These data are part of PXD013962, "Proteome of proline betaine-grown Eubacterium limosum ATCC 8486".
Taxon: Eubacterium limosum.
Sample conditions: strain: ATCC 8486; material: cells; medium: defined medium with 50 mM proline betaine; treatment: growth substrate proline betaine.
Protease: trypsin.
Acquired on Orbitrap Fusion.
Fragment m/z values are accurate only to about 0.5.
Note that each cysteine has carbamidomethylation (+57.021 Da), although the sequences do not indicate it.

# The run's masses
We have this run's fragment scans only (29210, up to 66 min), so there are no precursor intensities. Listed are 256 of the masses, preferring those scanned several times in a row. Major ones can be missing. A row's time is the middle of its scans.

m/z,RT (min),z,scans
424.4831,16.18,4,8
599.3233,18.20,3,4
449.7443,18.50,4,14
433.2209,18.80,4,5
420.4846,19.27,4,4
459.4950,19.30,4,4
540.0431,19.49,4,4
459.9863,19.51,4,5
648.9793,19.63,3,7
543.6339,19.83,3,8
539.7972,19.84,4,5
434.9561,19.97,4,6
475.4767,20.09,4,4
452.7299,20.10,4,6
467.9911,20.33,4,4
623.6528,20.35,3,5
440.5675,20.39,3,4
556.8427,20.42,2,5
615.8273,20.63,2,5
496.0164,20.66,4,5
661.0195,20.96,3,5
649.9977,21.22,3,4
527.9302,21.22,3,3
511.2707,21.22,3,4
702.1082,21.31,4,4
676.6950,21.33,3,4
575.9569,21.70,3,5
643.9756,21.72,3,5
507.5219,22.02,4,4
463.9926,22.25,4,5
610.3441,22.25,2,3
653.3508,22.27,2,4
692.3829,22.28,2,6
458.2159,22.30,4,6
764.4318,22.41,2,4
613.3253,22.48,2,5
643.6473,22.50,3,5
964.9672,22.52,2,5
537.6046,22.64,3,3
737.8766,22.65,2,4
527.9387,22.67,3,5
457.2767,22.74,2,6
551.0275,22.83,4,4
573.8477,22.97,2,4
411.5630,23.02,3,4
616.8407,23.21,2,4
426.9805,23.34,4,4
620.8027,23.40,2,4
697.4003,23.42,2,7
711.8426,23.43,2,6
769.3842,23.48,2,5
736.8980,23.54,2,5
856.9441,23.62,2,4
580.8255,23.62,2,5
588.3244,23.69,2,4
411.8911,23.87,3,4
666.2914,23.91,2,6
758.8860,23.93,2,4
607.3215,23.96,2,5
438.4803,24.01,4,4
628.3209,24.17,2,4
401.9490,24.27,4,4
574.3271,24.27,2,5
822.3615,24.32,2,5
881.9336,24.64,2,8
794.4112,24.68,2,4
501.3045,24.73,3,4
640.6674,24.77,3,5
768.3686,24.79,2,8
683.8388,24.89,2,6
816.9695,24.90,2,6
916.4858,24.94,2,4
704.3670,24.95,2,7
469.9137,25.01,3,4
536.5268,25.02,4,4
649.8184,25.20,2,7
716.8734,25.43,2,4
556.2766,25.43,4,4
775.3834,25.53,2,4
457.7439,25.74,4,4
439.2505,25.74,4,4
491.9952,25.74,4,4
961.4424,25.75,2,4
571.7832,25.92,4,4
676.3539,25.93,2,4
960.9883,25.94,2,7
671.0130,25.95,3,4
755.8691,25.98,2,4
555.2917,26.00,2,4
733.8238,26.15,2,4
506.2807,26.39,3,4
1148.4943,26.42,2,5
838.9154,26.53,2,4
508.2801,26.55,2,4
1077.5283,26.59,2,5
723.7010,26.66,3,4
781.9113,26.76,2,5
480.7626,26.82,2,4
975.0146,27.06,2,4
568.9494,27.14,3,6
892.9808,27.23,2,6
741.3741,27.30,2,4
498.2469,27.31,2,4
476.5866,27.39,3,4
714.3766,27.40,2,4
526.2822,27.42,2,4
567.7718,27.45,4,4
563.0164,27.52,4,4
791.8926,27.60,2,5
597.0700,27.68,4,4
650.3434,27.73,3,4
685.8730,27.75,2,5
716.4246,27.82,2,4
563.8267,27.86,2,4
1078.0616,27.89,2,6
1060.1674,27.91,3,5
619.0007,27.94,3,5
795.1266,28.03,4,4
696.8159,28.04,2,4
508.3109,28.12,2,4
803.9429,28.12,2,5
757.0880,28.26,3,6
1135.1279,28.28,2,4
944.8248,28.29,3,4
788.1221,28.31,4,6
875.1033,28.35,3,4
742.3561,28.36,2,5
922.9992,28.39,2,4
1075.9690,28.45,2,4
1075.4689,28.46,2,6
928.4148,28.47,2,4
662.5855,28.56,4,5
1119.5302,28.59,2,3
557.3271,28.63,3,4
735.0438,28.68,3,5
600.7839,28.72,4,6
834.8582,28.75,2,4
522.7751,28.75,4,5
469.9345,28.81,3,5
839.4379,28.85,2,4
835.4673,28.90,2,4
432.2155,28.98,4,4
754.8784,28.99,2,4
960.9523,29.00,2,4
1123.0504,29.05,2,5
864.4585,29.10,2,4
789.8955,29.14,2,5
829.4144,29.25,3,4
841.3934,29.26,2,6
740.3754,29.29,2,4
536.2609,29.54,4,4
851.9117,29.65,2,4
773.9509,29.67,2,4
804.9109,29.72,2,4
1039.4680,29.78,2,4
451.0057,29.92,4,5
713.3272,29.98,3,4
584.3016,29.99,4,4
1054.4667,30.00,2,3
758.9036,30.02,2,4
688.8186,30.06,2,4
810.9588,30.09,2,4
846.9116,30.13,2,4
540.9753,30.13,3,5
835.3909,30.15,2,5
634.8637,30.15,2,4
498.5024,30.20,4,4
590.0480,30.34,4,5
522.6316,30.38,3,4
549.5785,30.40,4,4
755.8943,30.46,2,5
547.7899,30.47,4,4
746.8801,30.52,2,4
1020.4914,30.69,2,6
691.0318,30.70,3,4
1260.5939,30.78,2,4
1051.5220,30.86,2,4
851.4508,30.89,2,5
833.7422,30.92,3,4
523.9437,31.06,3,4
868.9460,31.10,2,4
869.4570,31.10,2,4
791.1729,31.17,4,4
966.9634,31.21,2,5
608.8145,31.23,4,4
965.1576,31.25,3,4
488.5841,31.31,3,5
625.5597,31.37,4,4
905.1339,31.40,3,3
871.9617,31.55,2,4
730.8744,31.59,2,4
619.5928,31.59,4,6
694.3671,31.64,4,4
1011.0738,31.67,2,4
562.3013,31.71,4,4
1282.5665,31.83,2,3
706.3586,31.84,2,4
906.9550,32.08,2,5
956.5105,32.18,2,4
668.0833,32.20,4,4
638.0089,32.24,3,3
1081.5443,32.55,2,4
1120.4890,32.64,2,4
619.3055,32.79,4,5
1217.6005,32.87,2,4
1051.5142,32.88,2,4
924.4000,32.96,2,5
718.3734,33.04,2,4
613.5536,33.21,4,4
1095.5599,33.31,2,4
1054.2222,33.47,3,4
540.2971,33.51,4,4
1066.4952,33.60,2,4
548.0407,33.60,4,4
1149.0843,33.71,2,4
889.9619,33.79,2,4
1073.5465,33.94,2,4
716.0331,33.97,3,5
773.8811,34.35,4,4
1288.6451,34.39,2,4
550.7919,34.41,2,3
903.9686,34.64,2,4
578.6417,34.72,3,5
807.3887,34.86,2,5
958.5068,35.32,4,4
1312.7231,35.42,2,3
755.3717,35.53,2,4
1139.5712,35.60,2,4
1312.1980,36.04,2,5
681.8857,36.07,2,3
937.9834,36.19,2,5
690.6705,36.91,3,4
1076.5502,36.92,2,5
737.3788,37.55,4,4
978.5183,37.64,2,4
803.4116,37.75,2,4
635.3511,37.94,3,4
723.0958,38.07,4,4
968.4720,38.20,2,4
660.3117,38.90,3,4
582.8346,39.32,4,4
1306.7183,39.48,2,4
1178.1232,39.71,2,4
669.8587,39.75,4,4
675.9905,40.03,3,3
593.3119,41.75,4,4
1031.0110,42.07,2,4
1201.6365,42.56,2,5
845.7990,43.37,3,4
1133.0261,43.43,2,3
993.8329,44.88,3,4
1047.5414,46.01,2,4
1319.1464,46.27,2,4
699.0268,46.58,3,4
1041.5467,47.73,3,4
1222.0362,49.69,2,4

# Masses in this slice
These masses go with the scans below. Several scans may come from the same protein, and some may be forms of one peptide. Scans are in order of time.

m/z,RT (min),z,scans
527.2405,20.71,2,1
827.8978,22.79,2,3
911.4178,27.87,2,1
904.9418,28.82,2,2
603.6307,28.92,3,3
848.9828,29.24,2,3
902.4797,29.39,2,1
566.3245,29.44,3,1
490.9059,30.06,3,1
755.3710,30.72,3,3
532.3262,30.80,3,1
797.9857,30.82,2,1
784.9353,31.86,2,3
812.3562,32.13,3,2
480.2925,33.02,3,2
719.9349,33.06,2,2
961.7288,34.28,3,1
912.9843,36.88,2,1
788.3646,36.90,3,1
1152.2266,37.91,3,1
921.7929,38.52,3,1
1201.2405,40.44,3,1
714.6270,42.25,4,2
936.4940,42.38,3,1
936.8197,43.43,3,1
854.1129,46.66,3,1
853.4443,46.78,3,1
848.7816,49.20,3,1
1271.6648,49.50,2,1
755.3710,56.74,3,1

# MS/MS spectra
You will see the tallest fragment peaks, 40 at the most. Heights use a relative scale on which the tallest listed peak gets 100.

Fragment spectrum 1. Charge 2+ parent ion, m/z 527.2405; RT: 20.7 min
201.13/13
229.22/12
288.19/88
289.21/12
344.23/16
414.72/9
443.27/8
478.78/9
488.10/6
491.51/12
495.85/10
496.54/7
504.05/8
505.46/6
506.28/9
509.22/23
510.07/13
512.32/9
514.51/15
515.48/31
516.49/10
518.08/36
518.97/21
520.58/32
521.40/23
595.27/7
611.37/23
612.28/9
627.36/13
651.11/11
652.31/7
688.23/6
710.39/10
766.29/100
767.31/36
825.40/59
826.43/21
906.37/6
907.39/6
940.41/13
Interpreted peaks: 201.13 -> a2, 229.22 -> b2, 344.23 -> b3, 443.27 -> b4, 518.08 -> prec-H2O++, 611.37 -> y5, 612.28 -> y5 13C, 710.39 -> y6, 825.40 -> y7, 826.43 -> y7 13C, 907.39 -> b8, 940.41 -> y8
Call: LDDVDYADK (99%)
From: Ferredoxin (B2M23_12480, A0AAC9W3W5)

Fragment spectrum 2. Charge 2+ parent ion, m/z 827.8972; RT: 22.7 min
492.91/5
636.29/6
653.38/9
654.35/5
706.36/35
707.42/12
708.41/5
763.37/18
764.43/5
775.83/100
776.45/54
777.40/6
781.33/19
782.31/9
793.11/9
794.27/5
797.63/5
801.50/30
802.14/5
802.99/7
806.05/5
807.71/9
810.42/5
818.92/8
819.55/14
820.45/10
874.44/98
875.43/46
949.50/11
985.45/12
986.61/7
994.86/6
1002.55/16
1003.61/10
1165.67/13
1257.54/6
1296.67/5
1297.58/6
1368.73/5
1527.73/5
Interpreted peaks: 492.91 -> y9-H2O++, 636.29 -> b5-NH3, 653.38 -> b5, 654.35 -> b5 13C, 706.36 -> y6, 707.42 -> y6 13C, 763.37 -> b6-H2O, 781.33 -> b6, 782.31 -> b6 13C, 818.92 -> prec-H2O++, 874.44 -> y8, 875.43 -> y8 13C, 949.50 -> b8, 985.45 -> y9-NH3, 986.61 -> y9-NH3 13C, 1002.55 -> y9, 1003.61 -> y9 13C, 1165.67 -> y10, 1296.67 -> y11
Call: KTEMYQPAPGFTER (99%)
From: Carbohydrate kinase (B2M23_20665, A0AAC9QXZ4)

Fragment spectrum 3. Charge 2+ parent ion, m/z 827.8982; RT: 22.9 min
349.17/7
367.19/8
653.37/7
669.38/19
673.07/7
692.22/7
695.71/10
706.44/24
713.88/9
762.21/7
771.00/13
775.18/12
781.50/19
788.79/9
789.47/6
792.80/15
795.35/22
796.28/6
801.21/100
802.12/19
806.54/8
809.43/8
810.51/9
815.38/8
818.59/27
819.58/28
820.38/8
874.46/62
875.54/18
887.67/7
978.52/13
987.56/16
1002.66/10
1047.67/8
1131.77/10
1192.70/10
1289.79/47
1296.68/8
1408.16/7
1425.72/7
Same precursor as scan 2 and at about the same time. The peaks in common include that scan's b5, b6, y6, y8, y9 and y11.
Interpreted peaks: 653.37 -> b5, 706.44 -> y6, 781.50 -> b6, 874.46 -> y8, 875.54 -> y8 13C, 1002.66 -> y9, 1296.68 -> y11, 1425.72 -> y12
Call: KTEMYQPAPGFTER (90%)
From: Carbohydrate kinase (B2M23_20665, A0AAC9QXZ4)

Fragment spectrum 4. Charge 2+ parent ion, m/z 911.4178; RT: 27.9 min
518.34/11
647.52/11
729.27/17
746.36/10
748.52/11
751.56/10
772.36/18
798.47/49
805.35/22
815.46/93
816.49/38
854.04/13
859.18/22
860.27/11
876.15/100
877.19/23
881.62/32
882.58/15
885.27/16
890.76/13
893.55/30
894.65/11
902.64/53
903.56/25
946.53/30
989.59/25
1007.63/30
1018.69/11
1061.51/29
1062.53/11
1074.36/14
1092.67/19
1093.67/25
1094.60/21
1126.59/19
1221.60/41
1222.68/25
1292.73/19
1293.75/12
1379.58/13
Interpreted peaks: 518.34 -> y4, 647.52 -> y5, 798.47 -> y14++ or y7-NH3, 815.46 -> y7, 816.49 -> y7 13C, 902.64 -> prec-H2O++, 946.53 -> y8, 1007.63 -> b9, 1061.51 -> y9, 1062.53 -> y9 13C, 1221.60 -> y10, 1222.68 -> y10 13C, 1292.73 -> y11, 1293.75 -> y11 13C, 1379.58 -> y12
Call: ILTDSACDMPAEELEK (99%)
From: Fatty acid-binding protein DegV (B2M23_08340, A0AAC9QTR1)

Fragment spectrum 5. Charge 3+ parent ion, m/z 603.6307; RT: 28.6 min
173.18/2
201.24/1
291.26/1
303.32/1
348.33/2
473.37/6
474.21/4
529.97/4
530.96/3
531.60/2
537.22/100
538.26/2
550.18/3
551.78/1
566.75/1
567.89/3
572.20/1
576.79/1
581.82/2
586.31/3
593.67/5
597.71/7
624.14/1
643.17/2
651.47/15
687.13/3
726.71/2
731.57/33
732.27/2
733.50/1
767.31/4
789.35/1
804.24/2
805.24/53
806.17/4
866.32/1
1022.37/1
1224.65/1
Interpreted peaks: 348.33 -> b3, 473.37 -> y9++, 529.97 -> y10++, 537.22 -> y14+++, 593.67 -> y11++, 597.71 -> prec-H2O+++, 651.47 -> y12++, 731.57 -> y13++, 805.24 -> y14++
Call: SLFCDQLSACLKPGGR (99%)
From: SAM-dependent methyltransferase (B2M23_02640, A0AAC9QRE1)

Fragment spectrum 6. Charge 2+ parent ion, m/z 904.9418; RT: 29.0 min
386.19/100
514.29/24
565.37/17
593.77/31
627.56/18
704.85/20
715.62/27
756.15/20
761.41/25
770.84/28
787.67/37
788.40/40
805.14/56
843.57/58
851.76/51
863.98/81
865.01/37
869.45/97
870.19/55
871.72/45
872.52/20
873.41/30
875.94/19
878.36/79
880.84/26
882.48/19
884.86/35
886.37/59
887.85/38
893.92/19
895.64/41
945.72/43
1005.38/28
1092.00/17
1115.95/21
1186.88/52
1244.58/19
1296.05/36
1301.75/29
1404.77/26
Interpreted peaks: 386.19 -> y4, 514.29 -> y5, 627.56 -> y6, 787.67 -> y7, 805.14 -> y14++, 945.72 -> y9, 1186.88 -> y11, 1301.75 -> y12
Call: SLFCDQLSACLKPGGR (99%)
From: SAM-dependent methyltransferase (B2M23_02640, A0AAC9QRE1)

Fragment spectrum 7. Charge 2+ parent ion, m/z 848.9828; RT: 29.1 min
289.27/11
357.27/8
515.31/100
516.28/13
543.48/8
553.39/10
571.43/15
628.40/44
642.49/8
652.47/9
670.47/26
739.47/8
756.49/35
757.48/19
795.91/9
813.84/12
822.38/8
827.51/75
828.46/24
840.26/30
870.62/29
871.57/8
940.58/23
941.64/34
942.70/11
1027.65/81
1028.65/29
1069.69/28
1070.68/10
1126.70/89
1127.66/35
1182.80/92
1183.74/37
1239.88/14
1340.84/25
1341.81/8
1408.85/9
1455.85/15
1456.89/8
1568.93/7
Interpreted peaks: 289.27 -> y2, 357.27 -> b3, 515.31 -> y4, 516.28 -> y4 13C, 543.48 -> a5, 553.39 -> b5-H2O, 571.43 -> b5, 628.40 -> y5, 642.49 -> a6, 652.47 -> b6-H2O, 670.47 -> b6, 756.49 -> y6, 827.51 -> y7, 828.46 -> y7 13C, 840.26 -> prec-H2O++, 870.62 -> b8, 871.57 -> b8 13C, 940.58 -> y8, 941.64 -> b9, 942.70 -> b9 13C, 1027.65 -> y9, 1028.65 -> y9 13C, 1069.69 -> b10, 1070.68 -> b10 13C, 1126.70 -> y10, 1127.66 -> y10 13C, 1182.80 -> b11, 1183.74 -> b11 13C, 1239.88 -> y11, 1340.84 -> y12, 1341.81 -> y12 13C, 1408.85 -> b13, 1455.85 -> y13, 1456.89 -> y13 13C, 1568.93 -> y14
Call: KIDTIVSLAQLPENR (99%)
From: SAM-dependent methyltransferase (B2M23_02640, A0AAC9QRE1)

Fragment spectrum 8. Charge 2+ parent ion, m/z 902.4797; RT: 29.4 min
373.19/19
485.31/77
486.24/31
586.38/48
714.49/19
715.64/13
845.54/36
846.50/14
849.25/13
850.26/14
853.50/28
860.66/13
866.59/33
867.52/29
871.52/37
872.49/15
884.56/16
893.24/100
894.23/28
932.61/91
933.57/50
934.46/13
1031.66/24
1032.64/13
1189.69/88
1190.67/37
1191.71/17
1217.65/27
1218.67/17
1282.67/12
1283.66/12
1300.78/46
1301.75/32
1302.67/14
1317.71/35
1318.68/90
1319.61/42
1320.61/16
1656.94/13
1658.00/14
Interpreted peaks: no assignments
Call: unidentified

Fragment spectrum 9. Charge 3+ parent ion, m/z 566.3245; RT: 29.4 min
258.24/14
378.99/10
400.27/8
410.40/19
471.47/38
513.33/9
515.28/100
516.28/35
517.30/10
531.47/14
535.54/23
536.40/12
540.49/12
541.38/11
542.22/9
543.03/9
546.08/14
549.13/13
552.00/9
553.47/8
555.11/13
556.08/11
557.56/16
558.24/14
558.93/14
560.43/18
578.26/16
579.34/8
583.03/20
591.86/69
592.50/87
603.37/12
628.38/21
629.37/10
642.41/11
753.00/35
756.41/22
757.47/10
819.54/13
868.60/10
The same neutral mass as scan 7, in a different charge state and at about the same time. Shared peaks include scan 7's y4, y5 and y6.
Interpreted peaks: 258.24 -> y4++, 400.27 -> y3-H2O, 471.47 -> b9++, 515.28 -> y4, 516.28 -> y4 13C, 535.54 -> b10++, 560.43 -> prec-H2O+++, 583.03 -> b11-H2O++, 591.86 -> b11++, 628.38 -> y5, 629.37 -> y5 13C, 753.00 -> b14-H2O++, 756.41 -> y6
Call: KIDTIVSLAQLPENR (90%)
From: SAM-dependent methyltransferase (B2M23_02640, A0AAC9QRE1)

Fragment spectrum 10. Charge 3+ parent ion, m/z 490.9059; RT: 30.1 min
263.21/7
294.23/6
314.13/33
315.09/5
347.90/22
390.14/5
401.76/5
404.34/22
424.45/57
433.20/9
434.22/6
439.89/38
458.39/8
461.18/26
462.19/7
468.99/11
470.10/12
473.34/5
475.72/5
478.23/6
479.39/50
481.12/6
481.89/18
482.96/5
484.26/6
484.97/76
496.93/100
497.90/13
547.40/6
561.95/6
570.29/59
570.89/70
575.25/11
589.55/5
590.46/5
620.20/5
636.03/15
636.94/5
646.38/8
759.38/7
Interpreted peaks: 294.23 -> y2, 314.13 -> b3-H2O, 347.90 -> y5++, 404.34 -> y6++, 424.45 -> y10+++, 439.89 -> y7++, 461.18 -> b4-H2O, 462.19 -> b4-H2O 13C, 479.39 -> b4, 484.97 -> prec-H2O+++, 496.93 -> y8++, 570.29 -> y9++, 575.25 -> b5-H2O, 589.55 -> b10++, 636.03 -> y10++, 759.38 -> b7-H2O
Call: EAMFNAIRDEFK (99%)
From: Uncharacterized protein (B2M23_08510, A0AAC9W322)

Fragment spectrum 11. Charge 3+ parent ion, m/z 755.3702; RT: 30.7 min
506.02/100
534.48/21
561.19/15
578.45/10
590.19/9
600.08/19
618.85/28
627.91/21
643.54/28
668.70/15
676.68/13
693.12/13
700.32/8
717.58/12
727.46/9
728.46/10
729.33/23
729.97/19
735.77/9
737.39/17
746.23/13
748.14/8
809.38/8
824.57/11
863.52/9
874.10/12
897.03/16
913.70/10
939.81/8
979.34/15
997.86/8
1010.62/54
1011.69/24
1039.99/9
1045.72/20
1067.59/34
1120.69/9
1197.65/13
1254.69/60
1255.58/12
Interpreted peaks: no assignments
Call: none found

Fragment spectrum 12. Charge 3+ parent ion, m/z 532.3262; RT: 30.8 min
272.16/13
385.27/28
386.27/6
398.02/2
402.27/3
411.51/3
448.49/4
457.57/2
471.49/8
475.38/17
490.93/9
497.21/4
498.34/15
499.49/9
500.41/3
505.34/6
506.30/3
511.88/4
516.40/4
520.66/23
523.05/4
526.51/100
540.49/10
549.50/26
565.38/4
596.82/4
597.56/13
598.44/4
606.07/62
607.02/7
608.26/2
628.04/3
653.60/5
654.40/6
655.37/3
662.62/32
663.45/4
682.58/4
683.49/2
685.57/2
Interpreted peaks: 272.16 -> y2, 385.27 -> y3, 386.27 -> y3 13C, 490.93 -> b10-H2O++, 498.34 -> y4 or b4, 526.51 -> prec-H2O+++, 540.49 -> b11-H2O++ or y11-H2O++, 549.50 -> y11++ or b11++, 597.56 -> y5 or b12-NH3++, 606.07 -> b12++, 662.62 -> b13++, 682.58 -> b6, 683.49 -> b6 13C
Call: RILDIATGTGVLIPR (99%)
From: SAM-dependent methyltransferase (B2M23_02640, A0AAC9QRE1)

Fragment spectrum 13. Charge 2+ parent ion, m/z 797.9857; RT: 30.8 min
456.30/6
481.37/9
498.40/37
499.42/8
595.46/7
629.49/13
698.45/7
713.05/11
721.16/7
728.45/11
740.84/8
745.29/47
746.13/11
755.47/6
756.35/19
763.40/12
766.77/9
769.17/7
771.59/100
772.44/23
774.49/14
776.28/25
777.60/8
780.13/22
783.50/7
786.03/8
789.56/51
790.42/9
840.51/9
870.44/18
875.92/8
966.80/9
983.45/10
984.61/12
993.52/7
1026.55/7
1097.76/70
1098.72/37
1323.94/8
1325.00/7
Interpreted peaks: 481.37 -> b4-NH3 or y4-NH3, 498.40 -> y4 or b4, 783.50 -> b7, 840.51 -> b8, 984.61 -> y10, 1097.76 -> y11, 1098.72 -> y11 13C, 1323.94 -> b13, 1325.00 -> b13 13C
Call: RILDIATGTGVLIPR (99%)
From: SAM-dependent methyltransferase (B2M23_02640, A0AAC9QRE1)

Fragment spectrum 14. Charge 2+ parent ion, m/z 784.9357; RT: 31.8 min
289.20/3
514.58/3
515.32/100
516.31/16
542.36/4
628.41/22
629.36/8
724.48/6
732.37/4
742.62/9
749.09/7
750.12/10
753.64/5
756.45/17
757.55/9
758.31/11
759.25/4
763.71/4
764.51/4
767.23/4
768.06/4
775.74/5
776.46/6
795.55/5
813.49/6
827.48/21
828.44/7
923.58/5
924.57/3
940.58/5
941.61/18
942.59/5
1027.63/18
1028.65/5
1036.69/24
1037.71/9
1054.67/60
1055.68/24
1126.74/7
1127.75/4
Compared with scan 7, this peptide measures about 128.09 Da lighter. Shared peaks include scan 7's y2, y4, y5, y6, y7, y8, y9 and y10. Moved by the same mass: that scan's b6 to 542.36 (b5 here), b8 to 742.62 (b7 here), b9 to 813.49 (b8 here), b10 to 941.61 (b9 here), b11 to 1054.67 (b10 here).
Interpreted peaks: 289.20 -> y2, 515.32 -> y4, 516.31 -> y4 13C, 542.36 -> b5, 628.41 -> y5, 629.36 -> b6, 724.48 -> b7-H2O, 742.62 -> b7, 756.45 -> y6, 757.55 -> y6 13C, 795.55 -> b8-H2O, 813.49 -> b8, 827.48 -> y7, 828.44 -> y7 13C, 940.58 -> y8, 941.61 -> b9, 942.59 -> b9 13C, 1027.63 -> y9, 1028.65 -> y9 13C, 1036.69 -> b10-H2O, 1037.71 -> b10-H2O 13C, 1054.67 -> b10, 1055.68 -> b10 13C, 1126.74 -> y10, 1127.75 -> y10 13C
Call: IDTIVSLAQLPENR (99%)
From: SAM-dependent methyltransferase (B2M23_02640, A0AAC9QRE1)

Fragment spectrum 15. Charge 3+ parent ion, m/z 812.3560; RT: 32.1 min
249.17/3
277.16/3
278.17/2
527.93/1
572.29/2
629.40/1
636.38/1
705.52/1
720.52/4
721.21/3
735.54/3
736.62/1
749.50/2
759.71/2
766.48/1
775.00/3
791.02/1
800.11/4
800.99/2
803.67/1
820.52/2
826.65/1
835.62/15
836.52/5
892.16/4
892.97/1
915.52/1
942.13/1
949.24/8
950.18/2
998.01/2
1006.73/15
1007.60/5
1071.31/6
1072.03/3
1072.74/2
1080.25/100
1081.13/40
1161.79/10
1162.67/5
Interpreted peaks: 249.17 -> a2, 277.16 -> b2, 720.52 -> y17+++, 735.54 -> y11++, 775.00 -> y18+++, 800.11 -> y12++, 835.62 -> y13++, 892.16 -> y14++, 949.24 -> y15++, 1006.73 -> y16++, 1080.25 -> y17++, 1161.79 -> y18++
Call: IYFDNLAENWDNLCHHDMK (99%)
From: SAM-dependent methyltransferase (B2M23_02640, A0AAC9QRE1)

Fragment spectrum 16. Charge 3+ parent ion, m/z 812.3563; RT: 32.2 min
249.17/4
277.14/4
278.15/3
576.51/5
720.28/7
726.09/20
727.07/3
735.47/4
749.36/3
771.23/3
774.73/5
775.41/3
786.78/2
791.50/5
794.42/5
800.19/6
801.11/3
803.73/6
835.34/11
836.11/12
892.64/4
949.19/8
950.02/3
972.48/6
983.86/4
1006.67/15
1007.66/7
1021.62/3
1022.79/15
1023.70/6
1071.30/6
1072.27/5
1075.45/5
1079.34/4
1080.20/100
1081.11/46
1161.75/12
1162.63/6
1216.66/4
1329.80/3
Same precursor as scan 15 and at about the same time. Shared peaks include scan 15's b2, y11++, y13++, y15++, y16++, y17++ and y18++.
Interpreted peaks: 249.17 -> a2, 277.14 -> b2, 735.47 -> y11++, 749.36 -> b6-NH3, 835.34 -> y13++, 949.19 -> y15++, 1006.67 -> y16++, 1080.20 -> y17++, 1161.75 -> y18++
Call: IYFDNLAENWDNLCHHDMK (99%)
From: SAM-dependent methyltransferase (B2M23_02640, A0AAC9QRE1)

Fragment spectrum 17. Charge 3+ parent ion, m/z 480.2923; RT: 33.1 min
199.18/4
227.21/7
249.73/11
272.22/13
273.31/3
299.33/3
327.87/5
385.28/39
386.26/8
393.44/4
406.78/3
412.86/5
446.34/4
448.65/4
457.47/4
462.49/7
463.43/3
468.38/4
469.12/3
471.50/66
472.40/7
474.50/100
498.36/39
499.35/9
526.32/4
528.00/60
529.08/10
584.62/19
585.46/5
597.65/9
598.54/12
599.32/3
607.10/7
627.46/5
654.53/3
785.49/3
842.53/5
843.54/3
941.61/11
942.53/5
Against scan 12, this peptide measures about 156.10 Da lighter. Shared peaks include scan 12's y2 and y3. Moved by the same mass, divided by the ion's charge: that scan's b6 to 526.32 (b5 here), b12++ to 528.00 (b11++ here), b13++ to 584.62 (b12++ here).
Interpreted peaks: 199.18 -> a2, 227.21 -> b2, 249.73 -> y4++, 272.22 -> y2, 299.33 -> y5++, 327.87 -> y6++, 385.28 -> y3, 386.26 -> y3 13C, 393.44 -> b8++, 406.78 -> y8++, 412.86 -> b9-H2O++, 457.47 -> y9++, 462.49 -> b10-H2O++, 471.50 -> b10++, 474.50 -> prec-H2O+++, 498.36 -> y4, 499.35 -> y4 13C, 526.32 -> b5, 528.00 -> b11++, 584.62 -> b12++, 607.10 -> y12++, 627.46 -> b6, 785.49 -> b8, 842.53 -> b9, 843.54 -> b9 13C, 941.61 -> b10, 942.53 -> b10 13C
Call: ILDIATGTGVLIPR (99%)
From: SAM-dependent methyltransferase (B2M23_02640, A0AAC9QRE1)

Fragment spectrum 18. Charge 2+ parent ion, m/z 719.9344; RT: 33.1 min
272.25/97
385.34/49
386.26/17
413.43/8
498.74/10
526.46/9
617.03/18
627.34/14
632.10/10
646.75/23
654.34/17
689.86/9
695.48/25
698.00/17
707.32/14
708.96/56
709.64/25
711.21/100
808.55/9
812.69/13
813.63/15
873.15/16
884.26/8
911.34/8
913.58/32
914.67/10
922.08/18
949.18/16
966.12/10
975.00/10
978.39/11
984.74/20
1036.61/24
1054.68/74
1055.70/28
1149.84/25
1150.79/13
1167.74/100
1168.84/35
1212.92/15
The same neutral mass as scan 17, in a different charge state and at about the same time. Recurring here: that scan's b5, b6, y2 and y3.
Interpreted peaks: 272.25 -> y2, 385.34 -> y3, 386.26 -> y3 13C, 526.46 -> b5, 627.34 -> b6, 711.21 -> prec-H2O++, 812.69 -> y8, 913.58 -> y9, 914.67 -> y9 13C, 984.74 -> y10, 1036.61 -> b11-H2O, 1054.68 -> b11, 1055.70 -> b11 13C, 1149.84 -> b12-H2O, 1150.79 -> b12-H2O 13C, 1167.74 -> b12, 1168.84 -> b12 13C
Call: ILDIATGTGVLIPR (99%)
From: SAM-dependent methyltransferase (B2M23_02640, A0AAC9QRE1)

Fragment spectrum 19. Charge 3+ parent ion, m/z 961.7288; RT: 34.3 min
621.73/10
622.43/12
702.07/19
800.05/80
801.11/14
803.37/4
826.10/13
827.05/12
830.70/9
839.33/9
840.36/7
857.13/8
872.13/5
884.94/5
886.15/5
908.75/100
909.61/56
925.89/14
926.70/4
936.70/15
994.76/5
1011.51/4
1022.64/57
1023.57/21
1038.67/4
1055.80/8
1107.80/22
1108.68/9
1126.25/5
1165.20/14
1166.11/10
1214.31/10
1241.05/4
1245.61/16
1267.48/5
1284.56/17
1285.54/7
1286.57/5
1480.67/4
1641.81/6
Interpreted peaks: 621.73 -> y10++, 702.07 -> y11++, 800.05 -> y13++, 830.70 -> y6 or y21+++, 839.33 -> b7, 884.94 -> y22+++, 936.70 -> y15++, 1011.51 -> b9, 1022.64 -> y17++, 1107.80 -> y19++, 1165.20 -> y20++, 1284.56 -> b11, 1285.54 -> b11 13C, 1480.67 -> b13
Call: DDYCDGLGDCLPVCPEDAIHFEER via the M+1 peak (90%)
From: Ferredoxin (B2M23_12480, A0AAC9W3W5)

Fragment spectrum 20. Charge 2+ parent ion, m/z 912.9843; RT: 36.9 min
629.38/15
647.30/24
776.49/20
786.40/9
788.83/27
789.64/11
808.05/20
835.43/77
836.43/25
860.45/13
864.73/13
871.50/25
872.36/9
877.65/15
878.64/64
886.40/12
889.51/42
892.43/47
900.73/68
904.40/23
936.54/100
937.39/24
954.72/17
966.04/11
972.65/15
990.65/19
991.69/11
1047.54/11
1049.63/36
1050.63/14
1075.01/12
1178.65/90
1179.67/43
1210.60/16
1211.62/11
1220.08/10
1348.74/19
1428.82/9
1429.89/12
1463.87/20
Interpreted peaks: 629.38 -> b6-H2O, 647.30 -> b6, 776.49 -> b7, 835.43 -> y7, 836.43 -> y7 13C, 871.50 -> b8-H2O, 872.36 -> b8-H2O 13C, 889.51 -> b8, 936.54 -> y8, 937.39 -> y8 13C, 990.65 -> b9, 991.69 -> b9 13C, 1049.63 -> y9, 1050.63 -> y9 13C, 1178.65 -> y10, 1179.67 -> y10 13C, 1348.74 -> y12, 1428.82 -> b13, 1463.87 -> y13
Call: TFLDGIEITPEVLYSK (99%)
From: Fatty acid-binding protein DegV (B2M23_08340, A0AAC9QTR1)

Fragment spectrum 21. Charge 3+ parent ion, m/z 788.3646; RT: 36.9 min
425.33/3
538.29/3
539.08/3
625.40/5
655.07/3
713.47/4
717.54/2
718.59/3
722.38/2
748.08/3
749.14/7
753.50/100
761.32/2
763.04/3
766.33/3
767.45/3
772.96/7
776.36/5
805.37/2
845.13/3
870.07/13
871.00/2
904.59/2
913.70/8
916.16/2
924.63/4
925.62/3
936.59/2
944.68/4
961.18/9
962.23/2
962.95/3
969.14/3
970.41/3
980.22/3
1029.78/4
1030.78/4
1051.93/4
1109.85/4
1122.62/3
Interpreted peaks: 425.33 -> y3, 625.40 -> y5, 655.07 -> b11++, 753.50 -> a6, 870.07 -> b15++, 913.70 -> y16++ or b16++, 924.63 -> y8, 925.62 -> y8 13C, 961.18 -> b17-H2O++, 1122.62 -> b9
Call: DVCYDKDLLADMGLESIYDK (99%)
From: Carbohydrate kinase (B2M23_20665, A0AAC9QXZ4)

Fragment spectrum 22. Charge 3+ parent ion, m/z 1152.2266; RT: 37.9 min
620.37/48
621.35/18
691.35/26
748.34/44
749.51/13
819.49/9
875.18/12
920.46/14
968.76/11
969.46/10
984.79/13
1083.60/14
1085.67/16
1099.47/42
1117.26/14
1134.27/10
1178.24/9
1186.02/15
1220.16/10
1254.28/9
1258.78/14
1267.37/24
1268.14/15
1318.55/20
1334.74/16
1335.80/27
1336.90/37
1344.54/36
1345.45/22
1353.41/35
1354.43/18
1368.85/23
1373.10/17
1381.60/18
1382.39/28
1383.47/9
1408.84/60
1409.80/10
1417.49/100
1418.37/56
Interpreted peaks: no assignments
Call: unknown

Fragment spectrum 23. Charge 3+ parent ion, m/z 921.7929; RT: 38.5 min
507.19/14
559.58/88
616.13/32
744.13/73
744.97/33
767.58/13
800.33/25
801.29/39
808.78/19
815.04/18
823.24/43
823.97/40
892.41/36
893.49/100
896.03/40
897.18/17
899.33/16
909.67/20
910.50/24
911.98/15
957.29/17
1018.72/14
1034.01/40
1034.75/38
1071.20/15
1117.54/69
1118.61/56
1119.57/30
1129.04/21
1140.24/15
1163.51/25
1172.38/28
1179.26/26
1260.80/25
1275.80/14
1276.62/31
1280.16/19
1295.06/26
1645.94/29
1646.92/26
Interpreted peaks: no assignments
Call: unassigned

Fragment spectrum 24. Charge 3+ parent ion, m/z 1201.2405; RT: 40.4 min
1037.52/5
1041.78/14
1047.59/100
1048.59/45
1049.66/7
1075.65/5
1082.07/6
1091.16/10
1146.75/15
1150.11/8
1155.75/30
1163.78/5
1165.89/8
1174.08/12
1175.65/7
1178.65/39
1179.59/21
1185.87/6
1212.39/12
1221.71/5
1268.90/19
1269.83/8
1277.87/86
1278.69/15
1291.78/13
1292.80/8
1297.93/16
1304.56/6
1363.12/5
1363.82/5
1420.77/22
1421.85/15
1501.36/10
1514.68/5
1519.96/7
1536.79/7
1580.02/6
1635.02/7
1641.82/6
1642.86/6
Interpreted peaks: 1041.78 -> b18++, 1047.59 -> y9, 1048.59 -> y9 13C, 1075.65 -> y18-H2O++, 1082.07 -> b19-H2O++, 1091.16 -> b19++, 1146.75 -> b20-H2O++, 1155.75 -> b20++, 1175.65 -> b11, 1178.65 -> y10, 1179.59 -> y10 13C, 1212.39 -> b21++, 1277.87 -> b22++, 1291.78 -> y11, 1292.80 -> y11 13C, 1297.93 -> y22++, 1304.56 -> b12, 1420.77 -> y12, 1421.85 -> y12 13C, 1519.96 -> y13, 1580.02 -> y27++
Call: ILTDSACDMPAEELEKYDVELMPLYVIEGEK via the M+1 peak (90%)
From: Fatty acid-binding protein DegV (B2M23_08340, A0AAC9QTR1)

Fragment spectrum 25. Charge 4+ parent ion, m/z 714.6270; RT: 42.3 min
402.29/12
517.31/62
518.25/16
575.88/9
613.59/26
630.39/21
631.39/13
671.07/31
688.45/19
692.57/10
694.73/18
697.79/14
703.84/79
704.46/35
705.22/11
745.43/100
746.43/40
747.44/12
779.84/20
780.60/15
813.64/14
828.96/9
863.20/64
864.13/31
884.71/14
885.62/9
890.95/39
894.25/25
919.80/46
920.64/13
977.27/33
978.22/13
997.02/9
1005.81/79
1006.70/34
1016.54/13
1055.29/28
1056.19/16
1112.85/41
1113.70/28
Interpreted peaks: no assignments
Call: unknown

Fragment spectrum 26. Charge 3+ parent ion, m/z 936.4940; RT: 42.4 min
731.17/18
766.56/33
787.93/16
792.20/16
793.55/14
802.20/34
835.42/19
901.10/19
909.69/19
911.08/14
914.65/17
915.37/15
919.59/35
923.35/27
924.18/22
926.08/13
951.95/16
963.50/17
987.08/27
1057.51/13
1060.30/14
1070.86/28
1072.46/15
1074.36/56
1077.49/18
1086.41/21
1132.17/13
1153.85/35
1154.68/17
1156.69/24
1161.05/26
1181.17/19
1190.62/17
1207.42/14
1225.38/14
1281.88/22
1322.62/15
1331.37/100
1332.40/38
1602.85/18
Interpreted peaks: 731.17 -> b15++, 766.56 -> b16++, 802.20 -> b17++, 835.42 -> y7, 923.35 -> b19++, 951.95 -> b20++, 963.50 -> y9, 987.08 -> b21++, 1077.49 -> y10, 1161.05 -> b24++, 1225.38 -> b25++, 1281.88 -> b26++, 1322.62 -> b27-NH3++ or b27-H2O++, 1331.37 -> b27++, 1602.85 -> b17
Call: AVTGGLGLIVHEIAEAAQNGASMEELVK (90%)
From: Fatty acid-binding protein DegV (B2M23_08340, A0AAC9QTR1)

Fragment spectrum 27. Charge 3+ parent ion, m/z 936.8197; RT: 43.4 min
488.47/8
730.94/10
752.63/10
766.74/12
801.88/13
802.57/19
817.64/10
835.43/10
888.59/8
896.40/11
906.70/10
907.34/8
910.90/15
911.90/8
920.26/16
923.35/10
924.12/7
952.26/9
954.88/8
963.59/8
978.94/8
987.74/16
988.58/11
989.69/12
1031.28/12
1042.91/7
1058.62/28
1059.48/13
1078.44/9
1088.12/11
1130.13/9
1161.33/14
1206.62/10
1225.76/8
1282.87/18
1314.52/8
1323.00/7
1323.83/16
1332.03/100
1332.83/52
Relative to scan 26, the neutral mass is about 0.98 Da heavier. Shared peaks include scan 26's b16++, b17++, b20++, b24++, b25++, y7 and y9.
Interpreted peaks: 488.47 -> y4, 766.74 -> b16++, 801.88 -> b17++, 835.43 -> y7, 888.59 -> y8-H2O, 896.40 -> y17++, 906.70 -> y8, 907.34 -> y27-H2O+++, 952.26 -> b20++, 963.59 -> y9, 987.74 -> b21++, 1031.28 -> b22++, 1078.44 -> y10, 1161.33 -> b24++, 1206.62 -> y11, 1225.76 -> b25++, 1323.00 -> b27-H2O++, 1332.03 -> b27++ or b14
Call: AVTGGLGLIVHEIAEAAQN[+0.9840]GASMEELVK (85%)
From: Fatty acid-binding protein DegV (B2M23_08340, A0AAC9QTR1)

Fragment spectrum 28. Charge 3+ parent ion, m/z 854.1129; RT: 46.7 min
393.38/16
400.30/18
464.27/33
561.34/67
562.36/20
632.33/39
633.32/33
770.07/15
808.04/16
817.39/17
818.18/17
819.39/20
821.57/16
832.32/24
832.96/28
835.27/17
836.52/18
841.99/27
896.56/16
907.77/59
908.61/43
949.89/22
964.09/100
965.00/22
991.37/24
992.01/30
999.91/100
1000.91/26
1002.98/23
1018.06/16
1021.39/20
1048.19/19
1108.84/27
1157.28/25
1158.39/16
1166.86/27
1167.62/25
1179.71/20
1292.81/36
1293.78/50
Interpreted peaks: 393.38 -> y3, 464.27 -> y4, 819.39 -> y7-NH3, 832.32 -> y15++, 836.52 -> y7, 896.56 -> b8 or y16++, 1048.19 -> b19++, 1108.84 -> b10 or y20++, 1157.28 -> b21++, 1166.86 -> y21++, 1179.71 -> b11, 1292.81 -> b12
Call: LLDTNPLEIVAIDLSDQMLAM[+15.9949]AR via the M+2 peak (70%); LLDTNPLEIVAIDLSDQM[+15.9949]LAMAR via the M+2 peak (15%)
Positional isomers that this scan does not fully resolve.
From: SAM-dependent methyltransferase (B2M23_02640, A0AAC9QRE1)

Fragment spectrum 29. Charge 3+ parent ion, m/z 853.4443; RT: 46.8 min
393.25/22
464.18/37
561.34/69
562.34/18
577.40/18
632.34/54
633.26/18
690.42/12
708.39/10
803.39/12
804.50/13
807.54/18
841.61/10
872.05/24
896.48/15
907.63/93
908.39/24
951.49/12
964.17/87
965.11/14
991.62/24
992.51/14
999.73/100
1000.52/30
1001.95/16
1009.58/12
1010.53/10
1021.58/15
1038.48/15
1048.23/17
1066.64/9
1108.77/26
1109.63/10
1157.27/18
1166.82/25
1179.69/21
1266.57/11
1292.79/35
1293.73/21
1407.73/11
Interpreted peaks: 393.25 -> y3, 464.18 -> y4, 577.40 -> y5, 690.42 -> y12++ or y6-H2O, 708.39 -> y6, 804.50 -> b15++, 896.48 -> b8 or y16++, 951.49 -> y8, 991.62 -> b9-H2O or b18++, 1001.95 -> y18++, 1009.58 -> b9, 1010.53 -> b9 13C, 1038.48 -> y9, 1048.23 -> b19++, 1157.27 -> b21++, 1166.82 -> y21++, 1179.69 -> b11, 1266.57 -> y11, 1292.79 -> b12, 1293.73 -> b12 13C, 1407.73 -> b13
Call: LLDTNPLEIVAIDLSDQMLAM[+15.9949]AR (98%)
From: SAM-dependent methyltransferase (B2M23_02640, A0AAC9QRE1)

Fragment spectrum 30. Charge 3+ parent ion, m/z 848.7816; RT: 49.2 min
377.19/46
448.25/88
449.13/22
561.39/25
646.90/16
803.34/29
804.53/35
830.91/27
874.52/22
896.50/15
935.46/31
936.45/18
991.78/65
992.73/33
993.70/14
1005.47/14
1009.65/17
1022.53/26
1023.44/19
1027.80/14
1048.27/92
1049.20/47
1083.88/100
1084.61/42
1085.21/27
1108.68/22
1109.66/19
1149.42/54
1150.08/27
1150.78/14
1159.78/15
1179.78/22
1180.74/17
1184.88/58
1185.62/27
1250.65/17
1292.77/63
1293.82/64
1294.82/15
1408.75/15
Interpreted peaks: 377.19 -> y3, 448.25 -> y4, 449.13 -> y4 13C, 561.39 -> y5, 646.90 -> b12++, 803.34 -> y7-NH3, 804.53 -> b15++, 896.50 -> b8, 935.46 -> y8, 936.45 -> y8 13C, 991.78 -> b18++, 1005.47 -> y9-NH3, 1009.65 -> b9, 1022.53 -> y9, 1023.44 -> y9 13C, 1048.27 -> b19++, 1083.88 -> b20++, 1108.68 -> b10, 1109.66 -> b10 13C, 1149.42 -> b21++, 1179.78 -> b11, 1180.74 -> b11 13C, 1184.88 -> b22++, 1250.65 -> y11, 1292.77 -> b12, 1293.82 -> b12 13C
Call: LLDTNPLEIVAIDLSDQMLAMAR via the M+2 peak (99%)
From: SAM-dependent methyltransferase (B2M23_02640, A0AAC9QRE1)

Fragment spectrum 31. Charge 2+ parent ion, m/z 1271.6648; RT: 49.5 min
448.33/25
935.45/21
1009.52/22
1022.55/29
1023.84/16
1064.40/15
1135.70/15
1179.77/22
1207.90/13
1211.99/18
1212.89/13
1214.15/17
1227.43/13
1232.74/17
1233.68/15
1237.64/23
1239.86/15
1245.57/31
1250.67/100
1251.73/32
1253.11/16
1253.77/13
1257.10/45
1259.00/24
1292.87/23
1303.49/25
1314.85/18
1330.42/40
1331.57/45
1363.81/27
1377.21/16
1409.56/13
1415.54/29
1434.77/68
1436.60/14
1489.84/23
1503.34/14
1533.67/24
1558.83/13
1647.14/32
Compared with scan 29, the neutral mass is about 16.00 Da lighter. Shared peaks include that scan's b9, b11 and b12. Shifted by that mass: that scan's y4 to 448.33, y8 to 935.45, y9 to 1022.55, y11 to 1250.67.
Interpreted peaks: 448.33 -> y4, 935.45 -> y8, 1009.52 -> b9, 1022.55 -> y9, 1135.70 -> y10, 1179.77 -> b11, 1232.74 -> y11-H2O, 1250.67 -> y11, 1251.73 -> y11 13C, 1292.87 -> b12, 1363.81 -> y12, 1434.77 -> y13, 1647.14 -> y15
Call: LLDTNPLEIVAIDLSDQMLAMAR (90%)
From: SAM-dependent methyltransferase (B2M23_02640, A0AAC9QRE1)

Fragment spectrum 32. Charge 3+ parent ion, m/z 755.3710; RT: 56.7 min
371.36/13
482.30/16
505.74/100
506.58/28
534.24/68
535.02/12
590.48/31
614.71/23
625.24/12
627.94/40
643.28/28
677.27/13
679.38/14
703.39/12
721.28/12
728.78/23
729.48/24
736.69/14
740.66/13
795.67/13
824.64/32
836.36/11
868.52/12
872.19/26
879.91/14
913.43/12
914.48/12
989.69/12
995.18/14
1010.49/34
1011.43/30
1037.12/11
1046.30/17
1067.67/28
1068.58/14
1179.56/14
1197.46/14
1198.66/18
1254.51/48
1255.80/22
Interpreted peaks: no assignments
Call: no reliable match

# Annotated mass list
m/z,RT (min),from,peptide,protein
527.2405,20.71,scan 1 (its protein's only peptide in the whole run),LDDVDYADK,Ferredoxin (A0AAC9W3W5) (rests on one peptide)
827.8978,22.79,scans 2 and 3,KTEMYQPAPGFTER,Carbohydrate kinase (A0AAC9QXZ4)
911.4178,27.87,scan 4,ILTDSACDMPAEELEK,Fatty acid-binding protein DegV (A0AAC9QTR1)
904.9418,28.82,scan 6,SLFCDQLSACLKPGGR,SAM-dependent methyltransferase (A0AAC9QRE1)
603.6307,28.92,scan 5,SLFCDQLSACLKPGGR,SAM-dependent methyltransferase (A0AAC9QRE1)
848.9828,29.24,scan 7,KIDTIVSLAQLPENR,SAM-dependent methyltransferase (A0AAC9QRE1)
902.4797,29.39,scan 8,unassigned,-
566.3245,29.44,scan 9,KIDTIVSLAQLPENR,SAM-dependent methyltransferase (A0AAC9QRE1)
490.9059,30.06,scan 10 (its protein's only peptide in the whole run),EAMFNAIRDEFK,Uncharacterized protein (A0AAC9W322) (rests on one peptide)
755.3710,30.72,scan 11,unassigned,-
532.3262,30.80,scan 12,RILDIATGTGVLIPR,SAM-dependent methyltransferase (A0AAC9QRE1)
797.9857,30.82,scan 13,RILDIATGTGVLIPR,SAM-dependent methyltransferase (A0AAC9QRE1)
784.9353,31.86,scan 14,IDTIVSLAQLPENR,SAM-dependent methyltransferase (A0AAC9QRE1)
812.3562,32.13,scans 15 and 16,IYFDNLAENWDNLCHHDMK,SAM-dependent methyltransferase (A0AAC9QRE1)
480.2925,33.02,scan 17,ILDIATGTGVLIPR,SAM-dependent methyltransferase (A0AAC9QRE1)
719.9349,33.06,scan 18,ILDIATGTGVLIPR,SAM-dependent methyltransferase (A0AAC9QRE1)
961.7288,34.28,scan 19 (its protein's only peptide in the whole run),DDYCDGLGDCLPVCPEDAIHFEER via the M+1 peak,Ferredoxin (A0AAC9W3W5) (rests on one peptide)
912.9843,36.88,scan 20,TFLDGIEITPEVLYSK,Fatty acid-binding protein DegV (A0AAC9QTR1)
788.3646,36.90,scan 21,DVCYDKDLLADMGLESIYDK,Carbohydrate kinase (A0AAC9QXZ4)
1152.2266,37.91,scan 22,unassigned,-
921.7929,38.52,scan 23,unassigned,-
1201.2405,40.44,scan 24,ILTDSACDMPAEELEKYDVELMPLYVIEGEK via the M+1 peak,Fatty acid-binding protein DegV (A0AAC9QTR1)
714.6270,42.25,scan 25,unassigned,-
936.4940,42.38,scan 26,AVTGGLGLIVHEIAEAAQNGASMEELVK,Fatty acid-binding protein DegV (A0AAC9QTR1)
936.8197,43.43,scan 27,AVTGGLGLIVHEIAEAAQN[+0.9840]GASMEELVK,Fatty acid-binding protein DegV (A0AAC9QTR1)
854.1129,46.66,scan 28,LLDTNPLEIVAIDLSDQMLAM[+15.9949]AR via the M+2 peak (site uncertain),SAM-dependent methyltransferase (A0AAC9QRE1)
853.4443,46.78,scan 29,LLDTNPLEIVAIDLSDQMLAM[+15.9949]AR,SAM-dependent methyltransferase (A0AAC9QRE1)
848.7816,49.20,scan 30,LLDTNPLEIVAIDLSDQMLAMAR via the M+2 peak,SAM-dependent methyltransferase (A0AAC9QRE1)
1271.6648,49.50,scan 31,LLDTNPLEIVAIDLSDQMLAMAR,SAM-dependent methyltransferase (A0AAC9QRE1)
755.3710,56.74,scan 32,unassigned,-

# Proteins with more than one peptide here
- Scans 1 and 19: 2 peptides of Ferredoxin (B2M23_12480, A0AAC9W3W5). These scans cover residues 40-63 and 172-180 of its 237 residues.
- Scans 2, 3 and 21: 2 peptides of Carbohydrate kinase (B2M23_20665, A0AAC9QXZ4). These scans cover residues 33-46 and 188-207 of its 499 residues.
- Scans 4, 20, 24, 26 and 27: 4 peptides of Fatty acid-binding protein DegV (B2M23_08340, A0AAC9QTR1). These scans cover residues 5-51 and 121-148 of its 286 residues.
- Scans 5, 6, 7, 9, 12, 13, 14, 15, 16, 17, 18, 28, 29, 30 and 31: 7 peptides of SAM-dependent methyltransferase (B2M23_02640, A0AAC9QRE1). These scans cover residues 8-79 and 118-133 of its 194 residues.